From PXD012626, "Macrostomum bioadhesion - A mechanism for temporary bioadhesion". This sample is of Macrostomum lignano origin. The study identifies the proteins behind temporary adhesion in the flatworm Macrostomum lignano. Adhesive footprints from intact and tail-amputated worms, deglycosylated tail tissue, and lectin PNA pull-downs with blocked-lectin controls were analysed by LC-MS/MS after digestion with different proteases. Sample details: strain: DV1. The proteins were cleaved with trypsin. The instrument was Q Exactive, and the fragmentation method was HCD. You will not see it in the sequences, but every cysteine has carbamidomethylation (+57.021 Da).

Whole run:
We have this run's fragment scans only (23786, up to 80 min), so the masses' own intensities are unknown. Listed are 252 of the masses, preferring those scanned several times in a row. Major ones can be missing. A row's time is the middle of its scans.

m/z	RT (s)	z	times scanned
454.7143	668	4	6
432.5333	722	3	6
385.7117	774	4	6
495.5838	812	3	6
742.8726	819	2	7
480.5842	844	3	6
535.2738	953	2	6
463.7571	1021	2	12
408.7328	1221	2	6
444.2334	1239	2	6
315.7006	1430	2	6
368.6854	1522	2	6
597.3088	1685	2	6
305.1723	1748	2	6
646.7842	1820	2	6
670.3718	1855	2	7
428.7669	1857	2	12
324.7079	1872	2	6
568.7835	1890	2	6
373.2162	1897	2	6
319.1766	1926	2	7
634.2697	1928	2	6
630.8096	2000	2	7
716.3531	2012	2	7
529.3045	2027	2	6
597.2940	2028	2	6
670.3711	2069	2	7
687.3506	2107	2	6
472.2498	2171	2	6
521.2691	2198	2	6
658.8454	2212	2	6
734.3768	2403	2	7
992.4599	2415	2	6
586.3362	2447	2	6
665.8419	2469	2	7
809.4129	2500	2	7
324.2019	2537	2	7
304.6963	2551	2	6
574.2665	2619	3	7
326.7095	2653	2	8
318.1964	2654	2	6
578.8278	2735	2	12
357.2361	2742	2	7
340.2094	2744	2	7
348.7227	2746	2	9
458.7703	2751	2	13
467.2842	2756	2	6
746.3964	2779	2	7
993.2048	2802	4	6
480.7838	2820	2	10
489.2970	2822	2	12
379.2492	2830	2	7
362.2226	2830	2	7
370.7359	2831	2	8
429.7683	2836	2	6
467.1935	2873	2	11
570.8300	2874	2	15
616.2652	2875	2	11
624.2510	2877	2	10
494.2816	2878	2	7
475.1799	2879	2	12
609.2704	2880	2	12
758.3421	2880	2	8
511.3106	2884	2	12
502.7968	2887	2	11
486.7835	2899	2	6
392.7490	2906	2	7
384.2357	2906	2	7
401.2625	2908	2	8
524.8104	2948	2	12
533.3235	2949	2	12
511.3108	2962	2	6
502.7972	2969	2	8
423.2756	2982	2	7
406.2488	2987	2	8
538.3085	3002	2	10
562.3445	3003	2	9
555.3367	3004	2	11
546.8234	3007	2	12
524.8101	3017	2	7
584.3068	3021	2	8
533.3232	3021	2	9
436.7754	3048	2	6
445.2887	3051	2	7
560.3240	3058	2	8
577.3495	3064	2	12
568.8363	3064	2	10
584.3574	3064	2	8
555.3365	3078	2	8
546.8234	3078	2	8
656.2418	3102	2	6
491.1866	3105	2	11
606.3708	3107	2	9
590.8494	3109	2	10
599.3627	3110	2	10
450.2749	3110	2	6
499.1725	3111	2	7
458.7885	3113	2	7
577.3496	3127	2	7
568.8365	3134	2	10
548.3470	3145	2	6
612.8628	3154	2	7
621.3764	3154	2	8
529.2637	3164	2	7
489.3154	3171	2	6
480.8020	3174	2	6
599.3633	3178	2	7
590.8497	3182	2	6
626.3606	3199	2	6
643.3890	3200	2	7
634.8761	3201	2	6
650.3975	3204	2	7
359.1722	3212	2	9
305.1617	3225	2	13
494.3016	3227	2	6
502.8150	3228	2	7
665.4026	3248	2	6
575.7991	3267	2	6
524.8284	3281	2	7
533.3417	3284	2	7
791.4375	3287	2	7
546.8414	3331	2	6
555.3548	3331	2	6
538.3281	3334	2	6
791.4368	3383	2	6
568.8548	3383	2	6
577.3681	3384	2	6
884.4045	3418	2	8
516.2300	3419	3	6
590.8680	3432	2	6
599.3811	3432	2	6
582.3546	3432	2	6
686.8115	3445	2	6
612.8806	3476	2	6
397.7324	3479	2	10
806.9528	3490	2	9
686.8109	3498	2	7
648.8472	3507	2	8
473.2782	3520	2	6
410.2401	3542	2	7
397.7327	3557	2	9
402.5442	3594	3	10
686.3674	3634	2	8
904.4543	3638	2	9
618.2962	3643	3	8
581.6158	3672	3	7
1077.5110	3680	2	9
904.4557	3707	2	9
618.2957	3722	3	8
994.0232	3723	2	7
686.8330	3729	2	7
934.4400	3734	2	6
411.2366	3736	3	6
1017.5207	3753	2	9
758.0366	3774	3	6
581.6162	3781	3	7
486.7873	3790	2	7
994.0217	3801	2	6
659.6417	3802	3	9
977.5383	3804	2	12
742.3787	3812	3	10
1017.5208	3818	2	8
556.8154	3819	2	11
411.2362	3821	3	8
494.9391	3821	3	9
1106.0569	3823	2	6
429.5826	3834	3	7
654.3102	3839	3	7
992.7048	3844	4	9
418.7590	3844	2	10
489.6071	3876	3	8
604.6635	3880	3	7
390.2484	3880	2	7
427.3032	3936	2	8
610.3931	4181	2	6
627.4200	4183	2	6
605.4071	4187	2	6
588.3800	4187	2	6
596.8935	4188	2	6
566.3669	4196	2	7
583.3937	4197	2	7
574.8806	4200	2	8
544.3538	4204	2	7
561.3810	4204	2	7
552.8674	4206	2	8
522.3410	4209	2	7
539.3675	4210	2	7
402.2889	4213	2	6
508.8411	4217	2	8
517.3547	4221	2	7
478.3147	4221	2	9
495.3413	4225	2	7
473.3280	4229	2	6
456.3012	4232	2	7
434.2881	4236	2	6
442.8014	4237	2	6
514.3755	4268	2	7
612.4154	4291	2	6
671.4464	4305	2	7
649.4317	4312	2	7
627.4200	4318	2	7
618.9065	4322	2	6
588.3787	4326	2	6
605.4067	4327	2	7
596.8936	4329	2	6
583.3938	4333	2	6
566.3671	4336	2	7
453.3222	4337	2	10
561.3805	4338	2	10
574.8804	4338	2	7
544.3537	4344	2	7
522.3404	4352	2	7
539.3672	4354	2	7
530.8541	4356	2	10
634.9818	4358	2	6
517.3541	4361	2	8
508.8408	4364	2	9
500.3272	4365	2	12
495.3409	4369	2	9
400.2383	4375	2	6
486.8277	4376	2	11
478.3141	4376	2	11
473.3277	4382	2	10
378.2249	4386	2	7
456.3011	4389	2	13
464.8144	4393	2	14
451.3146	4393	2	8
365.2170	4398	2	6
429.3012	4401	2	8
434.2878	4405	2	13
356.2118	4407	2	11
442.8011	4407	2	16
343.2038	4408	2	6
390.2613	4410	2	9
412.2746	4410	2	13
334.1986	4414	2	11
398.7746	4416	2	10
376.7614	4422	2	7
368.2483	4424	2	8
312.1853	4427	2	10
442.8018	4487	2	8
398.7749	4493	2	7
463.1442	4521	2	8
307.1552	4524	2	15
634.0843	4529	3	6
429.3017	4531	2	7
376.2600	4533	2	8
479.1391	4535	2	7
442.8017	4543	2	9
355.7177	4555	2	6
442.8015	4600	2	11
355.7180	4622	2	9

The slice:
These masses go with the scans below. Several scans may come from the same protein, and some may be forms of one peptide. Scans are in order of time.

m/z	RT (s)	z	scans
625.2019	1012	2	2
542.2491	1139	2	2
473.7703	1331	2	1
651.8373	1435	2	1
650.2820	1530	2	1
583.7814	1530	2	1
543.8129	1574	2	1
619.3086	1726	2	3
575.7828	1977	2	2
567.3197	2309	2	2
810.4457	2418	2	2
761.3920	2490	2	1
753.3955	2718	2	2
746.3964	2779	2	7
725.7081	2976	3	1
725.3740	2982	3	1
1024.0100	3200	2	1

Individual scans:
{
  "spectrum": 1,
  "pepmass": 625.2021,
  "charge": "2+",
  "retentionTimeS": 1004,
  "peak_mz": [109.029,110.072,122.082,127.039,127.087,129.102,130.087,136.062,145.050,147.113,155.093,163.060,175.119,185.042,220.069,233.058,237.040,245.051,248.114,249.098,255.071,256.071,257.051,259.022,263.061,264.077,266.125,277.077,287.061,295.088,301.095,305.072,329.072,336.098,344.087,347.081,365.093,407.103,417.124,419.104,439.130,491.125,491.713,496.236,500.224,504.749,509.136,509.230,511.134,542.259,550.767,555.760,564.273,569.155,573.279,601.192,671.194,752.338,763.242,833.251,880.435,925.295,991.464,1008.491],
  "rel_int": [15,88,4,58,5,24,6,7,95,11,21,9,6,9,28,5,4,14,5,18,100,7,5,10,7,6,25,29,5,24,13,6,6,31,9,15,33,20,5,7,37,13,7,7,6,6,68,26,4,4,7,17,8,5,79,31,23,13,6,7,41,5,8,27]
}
Peaks accounted for: no ion series assigned
Matches: unidentified

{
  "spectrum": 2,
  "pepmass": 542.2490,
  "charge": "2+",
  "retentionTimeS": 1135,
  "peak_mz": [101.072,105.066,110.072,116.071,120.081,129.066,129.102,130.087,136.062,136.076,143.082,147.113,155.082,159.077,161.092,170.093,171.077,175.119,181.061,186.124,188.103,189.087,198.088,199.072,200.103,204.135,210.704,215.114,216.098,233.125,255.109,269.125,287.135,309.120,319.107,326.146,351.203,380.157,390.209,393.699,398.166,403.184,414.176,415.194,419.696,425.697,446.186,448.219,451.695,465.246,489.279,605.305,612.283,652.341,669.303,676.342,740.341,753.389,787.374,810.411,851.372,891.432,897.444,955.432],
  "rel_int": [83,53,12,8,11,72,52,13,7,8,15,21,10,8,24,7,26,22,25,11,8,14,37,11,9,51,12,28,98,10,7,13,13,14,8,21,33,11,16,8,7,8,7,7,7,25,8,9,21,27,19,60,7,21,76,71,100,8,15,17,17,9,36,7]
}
Peaks accounted for:
mz,ion
101.072,a_2
120.081,imm(F)
129.066,b_2
129.102,y_1-18
130.087,y_1-17
147.113,y_1
159.077,int. AS
186.124,y_2-18
188.103,a_3
198.088,b_3-18
200.103,int. QA
204.135,y_2
216.098,b_3
269.125,int. ASQ-18
287.135,int. ASQ
319.107,int. GM(+15.99)N
326.146,b_4-18
351.203,y_3
398.166,b_5-17
415.194,b_5
448.219,y_4-17
465.246,y_4
605.305,y_6-64
612.283,y_5
669.303,y_6
676.342,y_7-64
740.341,y_7
851.372,y_8-17
891.432,y_9-64
955.432,y_9
Matches:
1. GASQAGM(+15.99)NFGK	99%

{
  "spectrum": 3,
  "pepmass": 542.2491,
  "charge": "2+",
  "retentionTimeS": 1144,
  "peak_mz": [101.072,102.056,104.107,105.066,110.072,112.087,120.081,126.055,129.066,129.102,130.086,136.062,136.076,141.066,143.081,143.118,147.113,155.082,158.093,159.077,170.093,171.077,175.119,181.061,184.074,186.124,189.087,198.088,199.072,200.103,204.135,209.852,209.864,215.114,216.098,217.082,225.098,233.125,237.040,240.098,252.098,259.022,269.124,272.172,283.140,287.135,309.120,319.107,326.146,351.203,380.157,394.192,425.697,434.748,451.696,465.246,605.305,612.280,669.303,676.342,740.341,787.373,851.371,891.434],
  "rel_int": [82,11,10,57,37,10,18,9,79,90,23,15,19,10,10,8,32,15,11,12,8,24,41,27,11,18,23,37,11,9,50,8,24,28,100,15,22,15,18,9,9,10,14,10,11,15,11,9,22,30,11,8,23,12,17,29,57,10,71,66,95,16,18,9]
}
The same precursor as scan 2 and at about the same time. Shared peaks include that scan's b_3, y_1, y_2, y_3, y_4, y_5, y_6 and y_7.
Peaks accounted for:
mz,ion
101.072,a_2
120.081,imm(F)
129.066,b_2
129.102,y_1-18
130.086,y_1-17
141.066,int. AS-18
147.113,y_1
159.077,int. AS
186.124,y_2-18
198.088,b_3-18
200.103,int. QA
204.135,y_2
216.098,b_3
269.124,int. ASQ-18
287.135,int. ASQ
319.107,int. GM(+15.99)N
326.146,b_4-18
351.203,y_3
465.246,y_4
605.305,y_6-64
612.280,y_5
669.303,y_6
676.342,y_7-64
740.341,y_7
851.371,y_8-17
891.434,y_9-64
Matches:
1. GASQAGM(+15.99)NFGK	99%

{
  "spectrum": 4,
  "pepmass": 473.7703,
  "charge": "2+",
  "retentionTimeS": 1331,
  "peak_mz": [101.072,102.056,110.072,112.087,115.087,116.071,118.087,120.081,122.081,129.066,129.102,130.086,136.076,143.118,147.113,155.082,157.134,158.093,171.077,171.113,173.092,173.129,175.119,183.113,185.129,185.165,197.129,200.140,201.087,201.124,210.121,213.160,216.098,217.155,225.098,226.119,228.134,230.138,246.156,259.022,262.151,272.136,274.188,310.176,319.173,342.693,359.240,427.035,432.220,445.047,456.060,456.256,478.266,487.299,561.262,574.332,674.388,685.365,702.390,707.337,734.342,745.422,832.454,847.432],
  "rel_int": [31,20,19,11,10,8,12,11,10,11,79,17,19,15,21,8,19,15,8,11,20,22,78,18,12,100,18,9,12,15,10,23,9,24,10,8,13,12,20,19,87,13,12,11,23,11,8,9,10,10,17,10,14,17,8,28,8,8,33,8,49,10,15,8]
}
Peaks accounted for:
mz,ion
112.087,imm(R-17)
158.093,y_1-17
173.129,a_2
175.119,y_1
183.113,b_2-18
201.124,b_2
246.156,y_2
359.240,y_3
456.256,y_4-17
574.332,y_5
Matches:
1. TVTATNIAR	75%
2. something else	25%

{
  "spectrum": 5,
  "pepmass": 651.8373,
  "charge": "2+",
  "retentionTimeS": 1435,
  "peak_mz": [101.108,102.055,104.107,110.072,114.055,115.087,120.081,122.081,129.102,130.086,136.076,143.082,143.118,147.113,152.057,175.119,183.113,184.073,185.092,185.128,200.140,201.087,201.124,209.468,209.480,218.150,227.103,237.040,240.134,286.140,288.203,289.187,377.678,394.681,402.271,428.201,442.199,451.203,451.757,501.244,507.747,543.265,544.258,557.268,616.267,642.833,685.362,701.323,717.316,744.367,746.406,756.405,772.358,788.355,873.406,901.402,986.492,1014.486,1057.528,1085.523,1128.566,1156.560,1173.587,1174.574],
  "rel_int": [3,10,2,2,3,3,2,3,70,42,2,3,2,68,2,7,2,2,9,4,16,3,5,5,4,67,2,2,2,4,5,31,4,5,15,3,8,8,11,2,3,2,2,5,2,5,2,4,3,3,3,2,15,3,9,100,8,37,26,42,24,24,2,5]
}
Peaks accounted for:
mz,ion
101.108,imm(K)
102.055,imm(E)
114.055,b_1
115.087,int. AA-28
129.102,y_1-18
130.086,y_1-17
143.082,int. AA
147.113,y_1
185.092,b_2
185.128,int. LA
200.140,y_2-18
201.087,int. AE
201.124,y_2-17
218.150,y_2
286.140,b_3
289.187,y_3
377.678,b_8-18^2
402.271,y_4
442.199,b_9-18^2
451.203,b_9^2
451.757,y_9^2
507.747,b_10^2
543.265,b_11^2
557.268,b_5
642.833,parent-18^2
701.323,b_7
744.367,a_8
746.406,y_8
772.358,b_8
873.406,a_9
901.402,b_9
986.492,a_10
1014.486,b_10
1057.528,a_11
1085.523,b_11
1128.566,a_12
1156.560,b_12
Matches:
1. (+42.01)-AATDRGSAELAAK	99%

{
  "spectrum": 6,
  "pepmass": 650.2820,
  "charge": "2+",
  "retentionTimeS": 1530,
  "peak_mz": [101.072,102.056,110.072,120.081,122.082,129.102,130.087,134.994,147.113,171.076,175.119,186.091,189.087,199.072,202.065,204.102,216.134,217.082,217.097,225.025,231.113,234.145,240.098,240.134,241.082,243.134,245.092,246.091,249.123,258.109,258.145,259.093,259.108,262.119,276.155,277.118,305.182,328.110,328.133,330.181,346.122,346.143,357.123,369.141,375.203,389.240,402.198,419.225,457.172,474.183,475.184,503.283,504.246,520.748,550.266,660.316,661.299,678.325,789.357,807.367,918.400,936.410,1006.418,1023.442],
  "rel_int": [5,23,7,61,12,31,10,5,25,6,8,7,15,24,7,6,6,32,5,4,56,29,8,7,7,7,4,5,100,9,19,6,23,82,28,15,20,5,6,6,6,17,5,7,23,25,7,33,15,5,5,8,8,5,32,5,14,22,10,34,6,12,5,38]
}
Peaks accounted for:
mz,ion
101.072,imm(Q)
102.056,a_1
120.081,imm(F)
129.102,y_1-18
130.087,y_1-17
147.113,y_1
189.087,int. SE-28
199.072,int. SE-18
216.134,y_2-18
217.082,int. SE
234.145,y_2
240.098,int. EQ-18
241.082,int. EE-18
246.091,int. MN
249.123,a_2
258.109,int. EQ
259.093,int. EE
259.108,b_2-18
277.118,b_2
305.182,y_3
346.122,int. SEE
346.143,b_3-18
402.198,y_4-17
419.225,y_4
474.183,int. SEEQ
475.184,b_4-18
550.266,y_5
660.316,y_6-18
661.299,y_6-17
678.325,y_6
789.357,y_7-18
807.367,y_7
918.400,y_8-18
936.410,y_8
1006.418,y_9-17
1023.442,y_9
Matches:
1. EFSEEQMNASK	99%

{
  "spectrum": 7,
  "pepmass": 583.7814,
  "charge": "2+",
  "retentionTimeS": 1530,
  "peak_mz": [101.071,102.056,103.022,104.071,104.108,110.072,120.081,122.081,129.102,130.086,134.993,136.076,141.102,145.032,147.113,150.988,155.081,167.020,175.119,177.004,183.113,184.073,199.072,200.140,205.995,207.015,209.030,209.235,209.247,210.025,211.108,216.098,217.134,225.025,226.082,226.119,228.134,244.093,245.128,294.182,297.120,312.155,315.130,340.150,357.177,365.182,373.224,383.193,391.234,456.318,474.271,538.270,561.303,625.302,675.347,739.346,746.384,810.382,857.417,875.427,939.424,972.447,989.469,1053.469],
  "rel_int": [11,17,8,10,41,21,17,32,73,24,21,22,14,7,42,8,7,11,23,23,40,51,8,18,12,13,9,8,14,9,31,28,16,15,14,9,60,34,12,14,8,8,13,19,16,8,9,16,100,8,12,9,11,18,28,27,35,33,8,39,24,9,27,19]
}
Peaks accounted for:
mz,ion
102.056,imm(E)
120.081,imm(F)
129.102,y_1-18
130.086,y_1-17
147.113,y_1
200.140,a_2
211.108,b_2-17
228.134,b_2
294.182,y_2
297.120,int. NEA-18
315.130,int. NEA
340.150,b_3-17
357.177,b_3
373.224,y_3-18
391.234,y_3
474.271,y_4-64
538.270,y_4
561.303,y_5-64
625.302,y_5
675.347,y_6-64
739.346,y_6
746.384,y_7-64
810.382,y_7
875.427,y_8-64
939.424,y_8
989.469,y_9-64
1053.469,y_9
Matches:
1. INEANSM(+15.99)PFK	99%

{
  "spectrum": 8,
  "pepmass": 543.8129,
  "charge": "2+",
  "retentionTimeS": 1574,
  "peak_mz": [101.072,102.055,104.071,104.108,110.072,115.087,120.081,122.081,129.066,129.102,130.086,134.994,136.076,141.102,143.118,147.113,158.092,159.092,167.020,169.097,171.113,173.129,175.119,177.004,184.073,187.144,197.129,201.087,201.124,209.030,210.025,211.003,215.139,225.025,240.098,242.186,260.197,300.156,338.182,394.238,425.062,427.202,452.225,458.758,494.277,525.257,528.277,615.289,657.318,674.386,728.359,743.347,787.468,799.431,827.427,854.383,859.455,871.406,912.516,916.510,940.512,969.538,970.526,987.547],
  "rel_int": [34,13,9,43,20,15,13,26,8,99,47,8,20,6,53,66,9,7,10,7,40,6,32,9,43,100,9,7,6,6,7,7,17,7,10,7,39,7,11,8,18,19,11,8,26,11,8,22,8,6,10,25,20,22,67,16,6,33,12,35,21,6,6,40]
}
Peaks accounted for:
mz,ion
102.055,imm(E)
129.102,y_1-18
130.086,y_1-17
143.118,a_2
147.113,y_1
171.113,b_2
242.186,y_2-18
260.197,y_2
300.156,b_3
394.238,y_6^2
458.758,y_7^2
494.277,y_8^2
528.277,int. ELRE
674.386,y_5
787.468,y_6
799.431,a_7
827.427,b_7
912.516,a_8
916.510,y_7
940.512,b_8
969.538,y_8-18
970.526,y_8-17
987.547,y_8
Matches:
1. VAELREELK	99%
Probable co-eluting peptide: TLQQYNYR (2+, m/z 543.27): y_1 175.119, b_2 215.139, y_2 338.182, y_3 452.225, y_4 615.289, y_5 743.347, y_6 871.406

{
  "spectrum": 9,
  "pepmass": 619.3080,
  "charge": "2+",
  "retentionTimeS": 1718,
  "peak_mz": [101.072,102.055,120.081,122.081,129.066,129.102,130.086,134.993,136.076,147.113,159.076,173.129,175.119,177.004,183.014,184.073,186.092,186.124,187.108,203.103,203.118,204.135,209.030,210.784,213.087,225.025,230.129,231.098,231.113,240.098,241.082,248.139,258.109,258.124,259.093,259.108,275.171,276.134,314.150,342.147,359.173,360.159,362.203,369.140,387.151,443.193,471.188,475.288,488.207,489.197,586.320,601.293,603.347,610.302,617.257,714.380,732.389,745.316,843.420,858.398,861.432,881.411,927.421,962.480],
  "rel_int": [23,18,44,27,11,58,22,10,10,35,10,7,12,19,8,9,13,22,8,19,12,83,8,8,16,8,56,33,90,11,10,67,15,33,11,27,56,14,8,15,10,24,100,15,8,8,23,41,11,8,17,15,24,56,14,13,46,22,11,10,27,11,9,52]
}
Peaks accounted for:
mz,ion
101.072,a_1
102.055,imm(E)
120.081,imm(F)
129.066,int. AG
129.102,y_1-18
130.086,y_1-17
147.113,y_1
159.076,int. SA
186.124,y_2-18
187.108,y_2-17
203.103,int. TE-28
204.135,y_2
213.087,int. TE-18
231.098,int. TE
240.098,int. EQ-18
241.082,int. EE-18
248.139,a_2
258.109,int. EQ
258.124,b_2-18
259.093,int. EE
259.108,b_2-17
275.171,y_3
276.134,b_2
359.173,b_3-18
360.159,b_3-17
362.203,y_4
369.140,int. EEQ-18
387.151,int. EEQ
475.288,y_5
489.197,b_4-17
586.320,y_6-17
603.347,y_6
610.302,parent-18^2
617.257,b_5-18
714.380,y_7-18
732.389,y_7
745.316,b_6-18
843.420,y_8-18
858.398,b_7-18
861.432,y_8
962.480,y_9
Matches:
1. QFTEEQLSAGK	99%

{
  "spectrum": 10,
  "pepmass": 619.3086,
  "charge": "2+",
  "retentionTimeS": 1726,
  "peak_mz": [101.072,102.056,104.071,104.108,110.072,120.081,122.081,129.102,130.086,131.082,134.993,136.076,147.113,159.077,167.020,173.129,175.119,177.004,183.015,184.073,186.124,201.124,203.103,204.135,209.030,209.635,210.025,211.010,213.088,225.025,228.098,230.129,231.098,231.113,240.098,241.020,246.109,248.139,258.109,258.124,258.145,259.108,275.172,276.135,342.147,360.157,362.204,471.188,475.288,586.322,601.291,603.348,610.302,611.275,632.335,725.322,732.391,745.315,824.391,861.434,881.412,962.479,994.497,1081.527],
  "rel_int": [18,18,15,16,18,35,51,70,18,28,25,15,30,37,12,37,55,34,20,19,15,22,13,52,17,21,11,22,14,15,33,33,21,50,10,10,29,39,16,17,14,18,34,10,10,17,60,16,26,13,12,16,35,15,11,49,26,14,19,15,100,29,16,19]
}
Same precursor as scan 9 and at about the same time. Shared peaks include that scan's y_2, y_3, y_4, y_5, y_6, y_7, y_8 and y_9.
Peaks accounted for:
mz,ion
101.072,a_1
102.056,imm(E)
120.081,imm(F)
129.102,y_1-18
130.086,y_1-17
147.113,y_1
186.124,y_2-18
204.135,y_2
248.139,a_2
258.124,b_2-18
258.145,y_3-17
259.108,b_2-17
275.172,y_3
276.135,b_2
360.157,b_3-17
362.204,y_4
475.288,y_5
586.322,y_6-17
603.348,y_6
610.302,parent-18^2
732.391,y_7
745.315,b_6-18
861.434,y_8
962.479,y_9
Matches:
1. QFTEEQLSAGK	99%

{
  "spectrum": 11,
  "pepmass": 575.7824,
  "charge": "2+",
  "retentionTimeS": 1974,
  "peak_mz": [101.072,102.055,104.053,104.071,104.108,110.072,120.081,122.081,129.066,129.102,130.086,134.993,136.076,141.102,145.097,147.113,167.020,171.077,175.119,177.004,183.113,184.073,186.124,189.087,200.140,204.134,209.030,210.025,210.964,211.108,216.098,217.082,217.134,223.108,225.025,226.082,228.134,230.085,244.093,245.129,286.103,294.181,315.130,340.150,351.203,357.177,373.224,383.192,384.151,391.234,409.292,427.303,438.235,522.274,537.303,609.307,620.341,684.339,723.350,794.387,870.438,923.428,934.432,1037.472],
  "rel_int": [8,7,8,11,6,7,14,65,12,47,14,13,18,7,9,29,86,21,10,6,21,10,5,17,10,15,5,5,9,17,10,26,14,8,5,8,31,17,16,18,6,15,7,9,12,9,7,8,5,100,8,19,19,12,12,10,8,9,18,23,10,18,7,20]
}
Compared with scan 7, this peptide measures about 16.00 Da lighter. Shared peaks include scan 7's b_2, b_3, y_1, y_2 and y_3. Moved by the same mass: scan 7's y_4 to 522.274, y_5 to 609.307, y_6 to 723.350, y_7 to 794.387, y_8 to 923.428.
Peaks accounted for:
mz,ion
102.055,imm(E)
104.053,imm(M)
120.081,imm(F)
129.102,y_1-18
130.086,y_1-17
147.113,y_1
200.140,a_2
211.108,b_2-17
228.134,b_2
294.181,y_2
315.130,int. NEA
340.150,b_3-17
357.177,b_3
373.224,y_3-18
391.234,y_3
522.274,y_4
609.307,y_5
723.350,y_6
794.387,y_7
923.428,y_8
1037.472,y_9
Matches:
1. INEANSMPFK	99%

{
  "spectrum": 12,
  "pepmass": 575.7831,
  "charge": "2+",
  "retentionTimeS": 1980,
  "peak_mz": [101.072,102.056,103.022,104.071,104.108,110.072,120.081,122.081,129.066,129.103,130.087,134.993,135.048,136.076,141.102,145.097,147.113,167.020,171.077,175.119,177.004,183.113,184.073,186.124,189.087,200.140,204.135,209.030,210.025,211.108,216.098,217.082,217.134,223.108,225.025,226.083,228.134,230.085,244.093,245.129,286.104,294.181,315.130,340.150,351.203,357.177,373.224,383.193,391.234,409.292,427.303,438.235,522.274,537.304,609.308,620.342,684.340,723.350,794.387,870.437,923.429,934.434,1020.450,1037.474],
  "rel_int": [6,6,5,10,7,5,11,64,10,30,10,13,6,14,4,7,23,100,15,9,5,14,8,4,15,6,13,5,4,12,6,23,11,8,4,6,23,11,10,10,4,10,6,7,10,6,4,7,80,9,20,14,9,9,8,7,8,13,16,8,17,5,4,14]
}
Same precursor as scan 11 and at about the same time. Recurring here: that scan's y_2, y_3, y_4, y_5, y_6, y_7, y_8 and y_9.
Peaks accounted for:
mz,ion
102.056,imm(E)
120.081,imm(F)
129.103,y_1-18
130.087,y_1-17
147.113,y_1
200.140,a_2
211.108,b_2-17
228.134,b_2
294.181,y_2
315.130,int. NEA
340.150,b_3-17
357.177,b_3
373.224,y_3-18
391.234,y_3
522.274,y_4
609.308,y_5
723.350,y_6
794.387,y_7
923.429,y_8
1020.450,y_9-17
1037.474,y_9
Matches:
1. INEANSMPFK	99%

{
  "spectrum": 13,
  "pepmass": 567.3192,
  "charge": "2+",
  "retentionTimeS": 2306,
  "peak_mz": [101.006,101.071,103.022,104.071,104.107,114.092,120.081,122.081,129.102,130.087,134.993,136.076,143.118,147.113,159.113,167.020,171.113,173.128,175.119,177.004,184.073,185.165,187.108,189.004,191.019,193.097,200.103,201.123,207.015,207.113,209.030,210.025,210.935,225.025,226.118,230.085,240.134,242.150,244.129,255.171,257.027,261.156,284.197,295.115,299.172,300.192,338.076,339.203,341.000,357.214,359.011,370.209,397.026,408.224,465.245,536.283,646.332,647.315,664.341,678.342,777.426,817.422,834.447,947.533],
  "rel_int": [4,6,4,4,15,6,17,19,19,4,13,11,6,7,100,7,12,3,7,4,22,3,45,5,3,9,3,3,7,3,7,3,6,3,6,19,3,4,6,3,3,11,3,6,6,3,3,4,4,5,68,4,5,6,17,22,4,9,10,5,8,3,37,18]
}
Peaks accounted for:
mz,ion
101.071,imm(Q)
120.081,imm(F)
129.102,y_1-18
130.087,y_1-17
143.118,int. IG-28
147.113,y_1
159.113,a_2
171.113,int. IG
187.108,b_2
200.103,int. QA
242.150,int. LQ
244.129,y_2-17
261.156,y_2
284.197,int. IGL
299.172,int. GLQ
300.192,b_3
339.203,b_4-18
357.214,b_4
370.209,int. GLQA
408.224,y_3
465.245,y_4
536.283,y_5
647.315,y_6-17
664.341,y_6
777.426,y_7
817.422,y_8-17
834.447,y_8
947.533,y_9
Matches:
1. SVIGLQAGFNK	99%

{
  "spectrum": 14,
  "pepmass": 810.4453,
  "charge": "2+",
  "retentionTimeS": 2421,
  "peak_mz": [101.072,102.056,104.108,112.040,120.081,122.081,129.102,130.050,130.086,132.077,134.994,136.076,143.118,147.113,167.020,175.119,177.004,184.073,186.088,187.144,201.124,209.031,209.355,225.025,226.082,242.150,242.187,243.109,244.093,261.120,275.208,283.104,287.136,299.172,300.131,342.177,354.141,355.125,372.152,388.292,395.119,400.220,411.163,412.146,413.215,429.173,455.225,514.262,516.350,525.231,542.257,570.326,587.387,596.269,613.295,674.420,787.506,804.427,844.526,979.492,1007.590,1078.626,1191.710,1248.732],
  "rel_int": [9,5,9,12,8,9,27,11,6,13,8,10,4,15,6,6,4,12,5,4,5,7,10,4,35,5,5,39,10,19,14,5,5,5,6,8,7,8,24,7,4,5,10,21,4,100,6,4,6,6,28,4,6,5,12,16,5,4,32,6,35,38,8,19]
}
Peaks accounted for:
mz,ion
101.072,imm(Q)
102.056,a_1
129.102,y_1-18
130.050,b_1
130.086,y_1-17
136.076,imm(Y)
147.113,y_1
186.088,int. QG
201.124,int. LS
226.082,b_2-18
242.150,int. QI
242.187,int. IK
243.109,int. NQ
244.093,b_2
275.208,y_2
287.136,int. SAQ
299.172,int. QGL
300.131,int. NQG
354.141,b_3-18
355.125,b_3-17
372.152,b_3
388.292,y_3
400.220,int. LSAQ
411.163,b_4-18
412.146,b_4-17
413.215,int. NQGL
429.173,b_4
514.262,a_5
516.350,y_4
525.231,b_5-17
542.257,b_5
587.387,y_5
596.269,b_6-17
613.295,b_6
674.420,y_6
787.506,y_7
844.526,y_8
1007.590,y_9
1078.626,y_10
1191.710,y_11
1248.732,y_12
Matches:
1. (+42.01)-SNQGLAYGLSAQIKK	99%

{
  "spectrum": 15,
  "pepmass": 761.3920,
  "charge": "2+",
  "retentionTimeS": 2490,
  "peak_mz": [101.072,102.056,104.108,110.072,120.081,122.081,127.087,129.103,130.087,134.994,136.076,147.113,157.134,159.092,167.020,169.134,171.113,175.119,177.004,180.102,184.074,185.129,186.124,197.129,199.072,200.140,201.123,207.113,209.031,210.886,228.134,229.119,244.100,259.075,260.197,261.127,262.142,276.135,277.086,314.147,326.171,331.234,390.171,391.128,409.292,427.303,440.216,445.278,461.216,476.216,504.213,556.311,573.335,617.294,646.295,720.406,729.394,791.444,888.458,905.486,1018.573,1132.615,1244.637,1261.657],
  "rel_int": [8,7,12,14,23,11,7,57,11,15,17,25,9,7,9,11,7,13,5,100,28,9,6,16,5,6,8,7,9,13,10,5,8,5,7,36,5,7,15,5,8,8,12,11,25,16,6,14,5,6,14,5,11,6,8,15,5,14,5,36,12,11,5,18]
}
Peaks accounted for:
mz,ion
101.072,imm(Q)
102.056,imm(E)
120.081,imm(F)
129.103,y_1-18
130.087,y_1-17
147.113,y_1
197.129,b_2-64
260.197,y_2
261.127,b_2
314.147,int. QNA
326.171,b_3-64
331.234,y_3
390.171,b_3
391.128,int. M(+15.99)EN
440.216,b_4-64
445.278,y_4
461.216,int. NAFQ
476.216,a_4
504.213,b_4
556.311,y_5-17
573.335,y_5
617.294,b_5
720.406,y_6
729.394,parent-64^2
791.444,y_7
888.458,y_8-17
905.486,y_8
1018.573,y_9
1132.615,y_10
1244.637,y_11-17
1261.657,y_11
Matches:
1. IM(+15.99)ENINAFQNAIK	99%

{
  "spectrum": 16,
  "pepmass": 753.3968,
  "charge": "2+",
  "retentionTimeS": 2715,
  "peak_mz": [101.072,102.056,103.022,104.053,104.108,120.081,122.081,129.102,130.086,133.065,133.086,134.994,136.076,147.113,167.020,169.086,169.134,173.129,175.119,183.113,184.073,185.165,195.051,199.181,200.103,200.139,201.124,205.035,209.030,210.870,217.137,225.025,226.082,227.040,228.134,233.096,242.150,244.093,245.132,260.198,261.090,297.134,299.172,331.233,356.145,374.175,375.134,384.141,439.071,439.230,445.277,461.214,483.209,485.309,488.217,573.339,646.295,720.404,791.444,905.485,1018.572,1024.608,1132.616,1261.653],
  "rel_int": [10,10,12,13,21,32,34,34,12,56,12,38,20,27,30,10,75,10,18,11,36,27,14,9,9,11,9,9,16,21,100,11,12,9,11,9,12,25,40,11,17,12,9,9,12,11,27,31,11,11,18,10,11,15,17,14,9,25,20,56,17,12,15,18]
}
Compared with scan 15, this peptide measures about 15.99 Da lighter. Recurring here: scan 15's y_4, y_5, y_6, y_7, y_8, y_9, y_10 and y_11. Shifted by that mass: scan 15's b_2 to 245.132, b_3 to 374.175, b_4 to 488.217.
Peaks accounted for:
mz,ion
101.072,imm(Q)
102.056,imm(E)
104.053,imm(M)
120.081,imm(F)
129.102,y_1-18
130.086,y_1-17
147.113,y_1
217.137,a_2
245.132,b_2
260.198,y_2
299.172,int. INA
331.233,y_3
374.175,b_3
375.134,int. MEN
445.277,y_4
461.214,int. NAFQ
488.217,b_4
573.339,y_5
720.404,y_6
791.444,y_7
905.485,y_8
1018.572,y_9
1132.616,y_10
1261.653,y_11
Matches:
1. IMENINAFQNAIK	99%

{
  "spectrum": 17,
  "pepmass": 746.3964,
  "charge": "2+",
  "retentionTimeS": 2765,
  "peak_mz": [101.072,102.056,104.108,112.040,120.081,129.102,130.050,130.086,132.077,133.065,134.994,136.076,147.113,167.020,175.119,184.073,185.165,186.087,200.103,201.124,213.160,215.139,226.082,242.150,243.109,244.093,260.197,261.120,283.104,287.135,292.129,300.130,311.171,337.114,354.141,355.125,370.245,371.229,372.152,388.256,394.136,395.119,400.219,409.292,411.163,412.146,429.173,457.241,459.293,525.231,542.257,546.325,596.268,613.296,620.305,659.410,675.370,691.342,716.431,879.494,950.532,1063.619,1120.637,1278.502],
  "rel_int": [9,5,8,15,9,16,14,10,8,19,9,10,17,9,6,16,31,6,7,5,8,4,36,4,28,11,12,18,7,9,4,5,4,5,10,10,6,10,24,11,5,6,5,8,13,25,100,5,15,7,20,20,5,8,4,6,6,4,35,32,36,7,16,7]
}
Relative to scan 14, this peptide measures about 128.10 Da lighter. Recurring here: scan 14's b_1, b_2, b_3, b_4, b_5, b_6 and y_1. Shifted by that mass: scan 14's y_3 to 260.197 (y_2 here), y_4 to 388.256 (y_3 here), y_5 to 459.293 (y_4 here), y_6 to 546.325 (y_5 here), y_7 to 659.410 (y_6 here).
Peaks accounted for:
mz,ion
101.072,imm(Q)
102.056,a_1
129.102,y_1-18
130.050,b_1
130.086,y_1-17
136.076,imm(Y)
147.113,y_1
186.087,int. QG
200.103,int. AQ
201.124,int. LS
226.082,b_2-18
242.150,int. QI
243.109,int. NQ
244.093,b_2
260.197,y_2
287.135,int. SAQ
292.129,int. AYG
300.130,int. NQG
354.141,b_3-18
355.125,b_3-17
370.245,y_3-18
371.229,y_3-17
372.152,b_3
388.256,y_3
400.219,int. LSAQ
411.163,b_4-18
412.146,b_4-17
429.173,b_4
459.293,y_4
525.231,b_5-17
542.257,b_5
546.325,y_5
596.268,b_6-17
613.296,b_6
659.410,y_6
716.431,y_7
879.494,y_8
950.532,y_9
1063.619,y_10
1120.637,y_11
Matches:
1. (+42.01)-SNQGLAYGLSAQIK	99%

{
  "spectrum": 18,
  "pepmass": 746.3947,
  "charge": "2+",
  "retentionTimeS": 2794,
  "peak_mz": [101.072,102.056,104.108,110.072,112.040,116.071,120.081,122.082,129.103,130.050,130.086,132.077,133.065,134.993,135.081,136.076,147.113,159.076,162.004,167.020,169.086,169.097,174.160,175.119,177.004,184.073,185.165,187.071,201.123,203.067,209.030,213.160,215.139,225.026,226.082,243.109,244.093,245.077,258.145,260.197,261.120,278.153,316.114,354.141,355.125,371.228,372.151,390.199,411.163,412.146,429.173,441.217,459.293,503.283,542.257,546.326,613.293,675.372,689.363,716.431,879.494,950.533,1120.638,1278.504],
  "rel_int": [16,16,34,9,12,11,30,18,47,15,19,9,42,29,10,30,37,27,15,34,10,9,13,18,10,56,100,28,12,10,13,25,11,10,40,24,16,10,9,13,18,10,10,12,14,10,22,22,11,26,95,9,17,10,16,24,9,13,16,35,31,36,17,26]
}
The same precursor as scan 17 and at about the same time. Recurring here: scan 17's y_1, y_2, y_4, y_5, y_7, y_8, y_9 and y_11.
Peaks accounted for:
mz,ion
101.072,imm(Q)
102.056,a_1
129.103,y_1-18
130.050,b_1
130.086,y_1-17
136.076,imm(Y)
147.113,y_1
159.076,int. SA
201.123,int. LS
226.082,b_2-18
243.109,int. NQ
244.093,b_2
258.145,int. GLS
260.197,y_2
354.141,b_3-18
355.125,b_3-17
371.228,y_3-17
372.151,b_3
411.163,b_4-18
412.146,b_4-17
429.173,b_4
459.293,y_4
542.257,b_5
546.326,y_5
613.293,b_6
716.431,y_7
879.494,y_8
950.533,y_9
1120.638,y_11
Matches:
1. (+42.01)-SNQGLAYGLSAQIK	99%

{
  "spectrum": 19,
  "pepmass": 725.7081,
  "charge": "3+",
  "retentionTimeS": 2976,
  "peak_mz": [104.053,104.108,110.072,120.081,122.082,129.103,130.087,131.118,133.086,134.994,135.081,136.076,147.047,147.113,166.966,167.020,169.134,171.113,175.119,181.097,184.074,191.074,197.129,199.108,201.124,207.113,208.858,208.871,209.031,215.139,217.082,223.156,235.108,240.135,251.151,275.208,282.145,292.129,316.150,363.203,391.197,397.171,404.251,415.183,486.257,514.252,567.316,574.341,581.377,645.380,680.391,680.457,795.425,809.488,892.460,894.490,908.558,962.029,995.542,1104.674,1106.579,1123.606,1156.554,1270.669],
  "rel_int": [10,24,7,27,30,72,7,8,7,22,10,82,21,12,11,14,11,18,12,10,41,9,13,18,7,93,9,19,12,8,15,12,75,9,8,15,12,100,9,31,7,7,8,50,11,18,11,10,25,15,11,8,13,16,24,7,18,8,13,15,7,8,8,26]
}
Peaks accounted for:
mz,ion
120.081,imm(F)
129.103,y_1-18
130.087,y_1-17
136.076,imm(Y)
147.113,y_1
169.134,int. VP-28
171.113,int. PT-28
181.097,int. PT-18
197.129,int. VP
199.108,int. PT
201.124,int. TV
207.113,a_2
217.082,int. TD
235.108,b_2
275.208,y_2
292.129,b_3
316.150,int. TDV
363.203,a_4
391.197,b_4
404.251,y_3
415.183,int. PTTD
514.252,int. PTTDV
567.316,y_4
795.425,y_6
892.460,y_15^2
894.490,y_7
995.542,y_8
1106.579,y_9-17
1123.606,y_9
1270.669,y_10
Matches:
1. AYGVPTTDVFQTVDLYEKK selected as M+1	99%

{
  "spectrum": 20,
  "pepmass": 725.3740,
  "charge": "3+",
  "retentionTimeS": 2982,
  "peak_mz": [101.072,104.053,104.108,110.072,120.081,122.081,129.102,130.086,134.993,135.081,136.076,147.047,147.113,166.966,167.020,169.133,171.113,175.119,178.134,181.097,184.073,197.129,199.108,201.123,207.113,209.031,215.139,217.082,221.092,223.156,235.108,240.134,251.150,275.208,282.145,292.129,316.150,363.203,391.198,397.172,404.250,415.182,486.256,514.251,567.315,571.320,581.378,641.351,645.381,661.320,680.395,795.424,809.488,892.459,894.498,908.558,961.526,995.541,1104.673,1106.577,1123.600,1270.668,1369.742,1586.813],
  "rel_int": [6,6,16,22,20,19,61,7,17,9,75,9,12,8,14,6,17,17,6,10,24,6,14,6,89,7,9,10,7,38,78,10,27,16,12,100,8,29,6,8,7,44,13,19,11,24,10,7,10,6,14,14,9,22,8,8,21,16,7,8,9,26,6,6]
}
Peaks accounted for:
mz,ion
101.072,imm(Q)
120.081,imm(F)
129.102,y_1-18
130.086,y_1-17
136.076,imm(Y)
147.113,y_1
169.133,int. VP-28
171.113,int. PT-28
181.097,int. PT-18
197.129,int. VP
199.108,int. PT
201.123,int. TV
207.113,a_2
217.082,int. TD
221.092,int. YG
235.108,b_2
275.208,y_2
292.129,b_3
316.150,int. TDV
363.203,a_4
391.198,b_4
404.250,y_3
415.182,int. PTTD
514.251,int. PTTDV
567.315,y_4
661.320,int. PTTDVF
680.395,y_5
795.424,y_6
892.459,y_15^2
894.498,y_7
995.541,y_8
1106.577,y_9-17
1123.600,y_9
1270.668,y_10
1369.742,y_11
Matches:
1. AYGVPTTDVFQTVDLYEKK	99%

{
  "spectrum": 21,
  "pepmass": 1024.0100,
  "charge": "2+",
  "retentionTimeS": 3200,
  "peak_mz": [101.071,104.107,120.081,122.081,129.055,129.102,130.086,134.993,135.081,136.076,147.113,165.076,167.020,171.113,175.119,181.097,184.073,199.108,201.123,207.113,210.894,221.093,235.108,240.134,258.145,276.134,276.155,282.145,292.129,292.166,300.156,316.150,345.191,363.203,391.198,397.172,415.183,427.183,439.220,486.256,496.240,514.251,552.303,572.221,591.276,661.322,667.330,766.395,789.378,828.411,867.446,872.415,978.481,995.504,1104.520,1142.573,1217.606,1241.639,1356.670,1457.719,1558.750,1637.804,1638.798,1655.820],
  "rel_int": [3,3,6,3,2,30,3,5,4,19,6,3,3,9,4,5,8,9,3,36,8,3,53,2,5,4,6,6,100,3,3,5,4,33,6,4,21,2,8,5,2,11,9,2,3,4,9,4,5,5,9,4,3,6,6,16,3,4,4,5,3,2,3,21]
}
Peaks accounted for:
mz,ion
101.071,imm(Q)
120.081,imm(F)
129.102,y_1-18
130.086,y_1-17
136.076,imm(Y)
147.113,y_1
171.113,int. PT-28
181.097,int. PT-18
199.108,int. PT
201.123,int. TV
207.113,a_2
221.093,int. YG
235.108,b_2
258.145,y_2-18
276.134,int. FQ
276.155,y_2
282.145,int. PTT-18
292.129,b_3
300.156,int. PTT
316.150,int. TDV
363.203,a_4
391.198,b_4
415.183,int. PTTD
439.220,y_3
514.251,int. PTTDV
552.303,y_4
661.322,int. PTTDVF
667.330,y_5
766.395,y_6
828.411,y_14^2
867.446,y_7
978.481,y_8-17
995.504,y_8
1142.573,y_9
1241.639,y_10
1356.670,y_11
1457.719,y_12
1558.750,y_13
1637.804,y_14-18
1638.798,y_14-17
1655.820,y_14
Matches:
1. AYGVPTTDVFQTVDLYEK selected as M+1	99%

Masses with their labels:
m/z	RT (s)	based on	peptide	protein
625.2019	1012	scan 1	not assigned	-
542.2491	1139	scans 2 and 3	GASQAGM(+15.99)NFGK	Calponin-homology (CH) domain-containing protein (A0A1I8FUG4)
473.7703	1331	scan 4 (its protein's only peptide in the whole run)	TVTATNIAR (uncertain)	C-type lectin domain-containing protein (A0A1I8IJK5), if the peptide is right (rests on one peptide)
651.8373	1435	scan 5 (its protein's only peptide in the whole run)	(+42.01)-AATDRGSAELAAK	EF-hand domain-containing protein (A0A267F2D9) (rests on one peptide)
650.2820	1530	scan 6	EFSEEQMNASK	Calponin-homology (CH) domain-containing protein (A0A1I8FUG4)
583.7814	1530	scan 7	INEANSM(+15.99)PFK	Calponin-homology (CH) domain-containing protein (A0A1I8FUG4)
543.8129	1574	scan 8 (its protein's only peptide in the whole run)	VAELREELK	SAP domain-containing protein (A0A267GQ39) (rests on one peptide)
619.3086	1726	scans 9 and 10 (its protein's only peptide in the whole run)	QFTEEQLSAGK	Uncharacterized protein (A0A267FNM3) (rests on one peptide)
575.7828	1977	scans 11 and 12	INEANSMPFK	Calponin-homology (CH) domain-containing protein (A0A1I8FUG4)
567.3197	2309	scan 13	SVIGLQAGFNK	Calponin-homology (CH) domain-containing protein (A0A1I8FUG4)
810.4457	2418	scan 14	(+42.01)-SNQGLAYGLSAQIKK	Calponin-homology (CH) domain-containing protein (A0A1I8FUG4)
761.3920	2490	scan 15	IM(+15.99)ENINAFQNAIK	Calponin-homology (CH) domain-containing protein (A0A1I8FUG4)
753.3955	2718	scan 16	IMENINAFQNAIK	Calponin-homology (CH) domain-containing protein (A0A1I8FUG4)
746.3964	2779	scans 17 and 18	(+42.01)-SNQGLAYGLSAQIK	Calponin-homology (CH) domain-containing protein (A0A1I8FUG4)
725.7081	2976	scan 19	AYGVPTTDVFQTVDLYEKK selected as M+1	Calponin-homology (CH) domain-containing protein (A0A1I8FUG4)
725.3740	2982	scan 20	AYGVPTTDVFQTVDLYEKK	Calponin-homology (CH) domain-containing protein (A0A1I8FUG4)
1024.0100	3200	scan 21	AYGVPTTDVFQTVDLYEK selected as M+1	Calponin-homology (CH) domain-containing protein (A0A1I8FUG4)

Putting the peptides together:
- Scans 2, 3, 6, 7, 11, 12, 13, 14, 15, 16, 17, 18, 19, 20 and 21: 9 peptides of Calponin-homology (CH) domain-containing protein (A0A1I8FUG4). These scans cover residues 2-16, 73-114 and 152-184 of its 190 residues.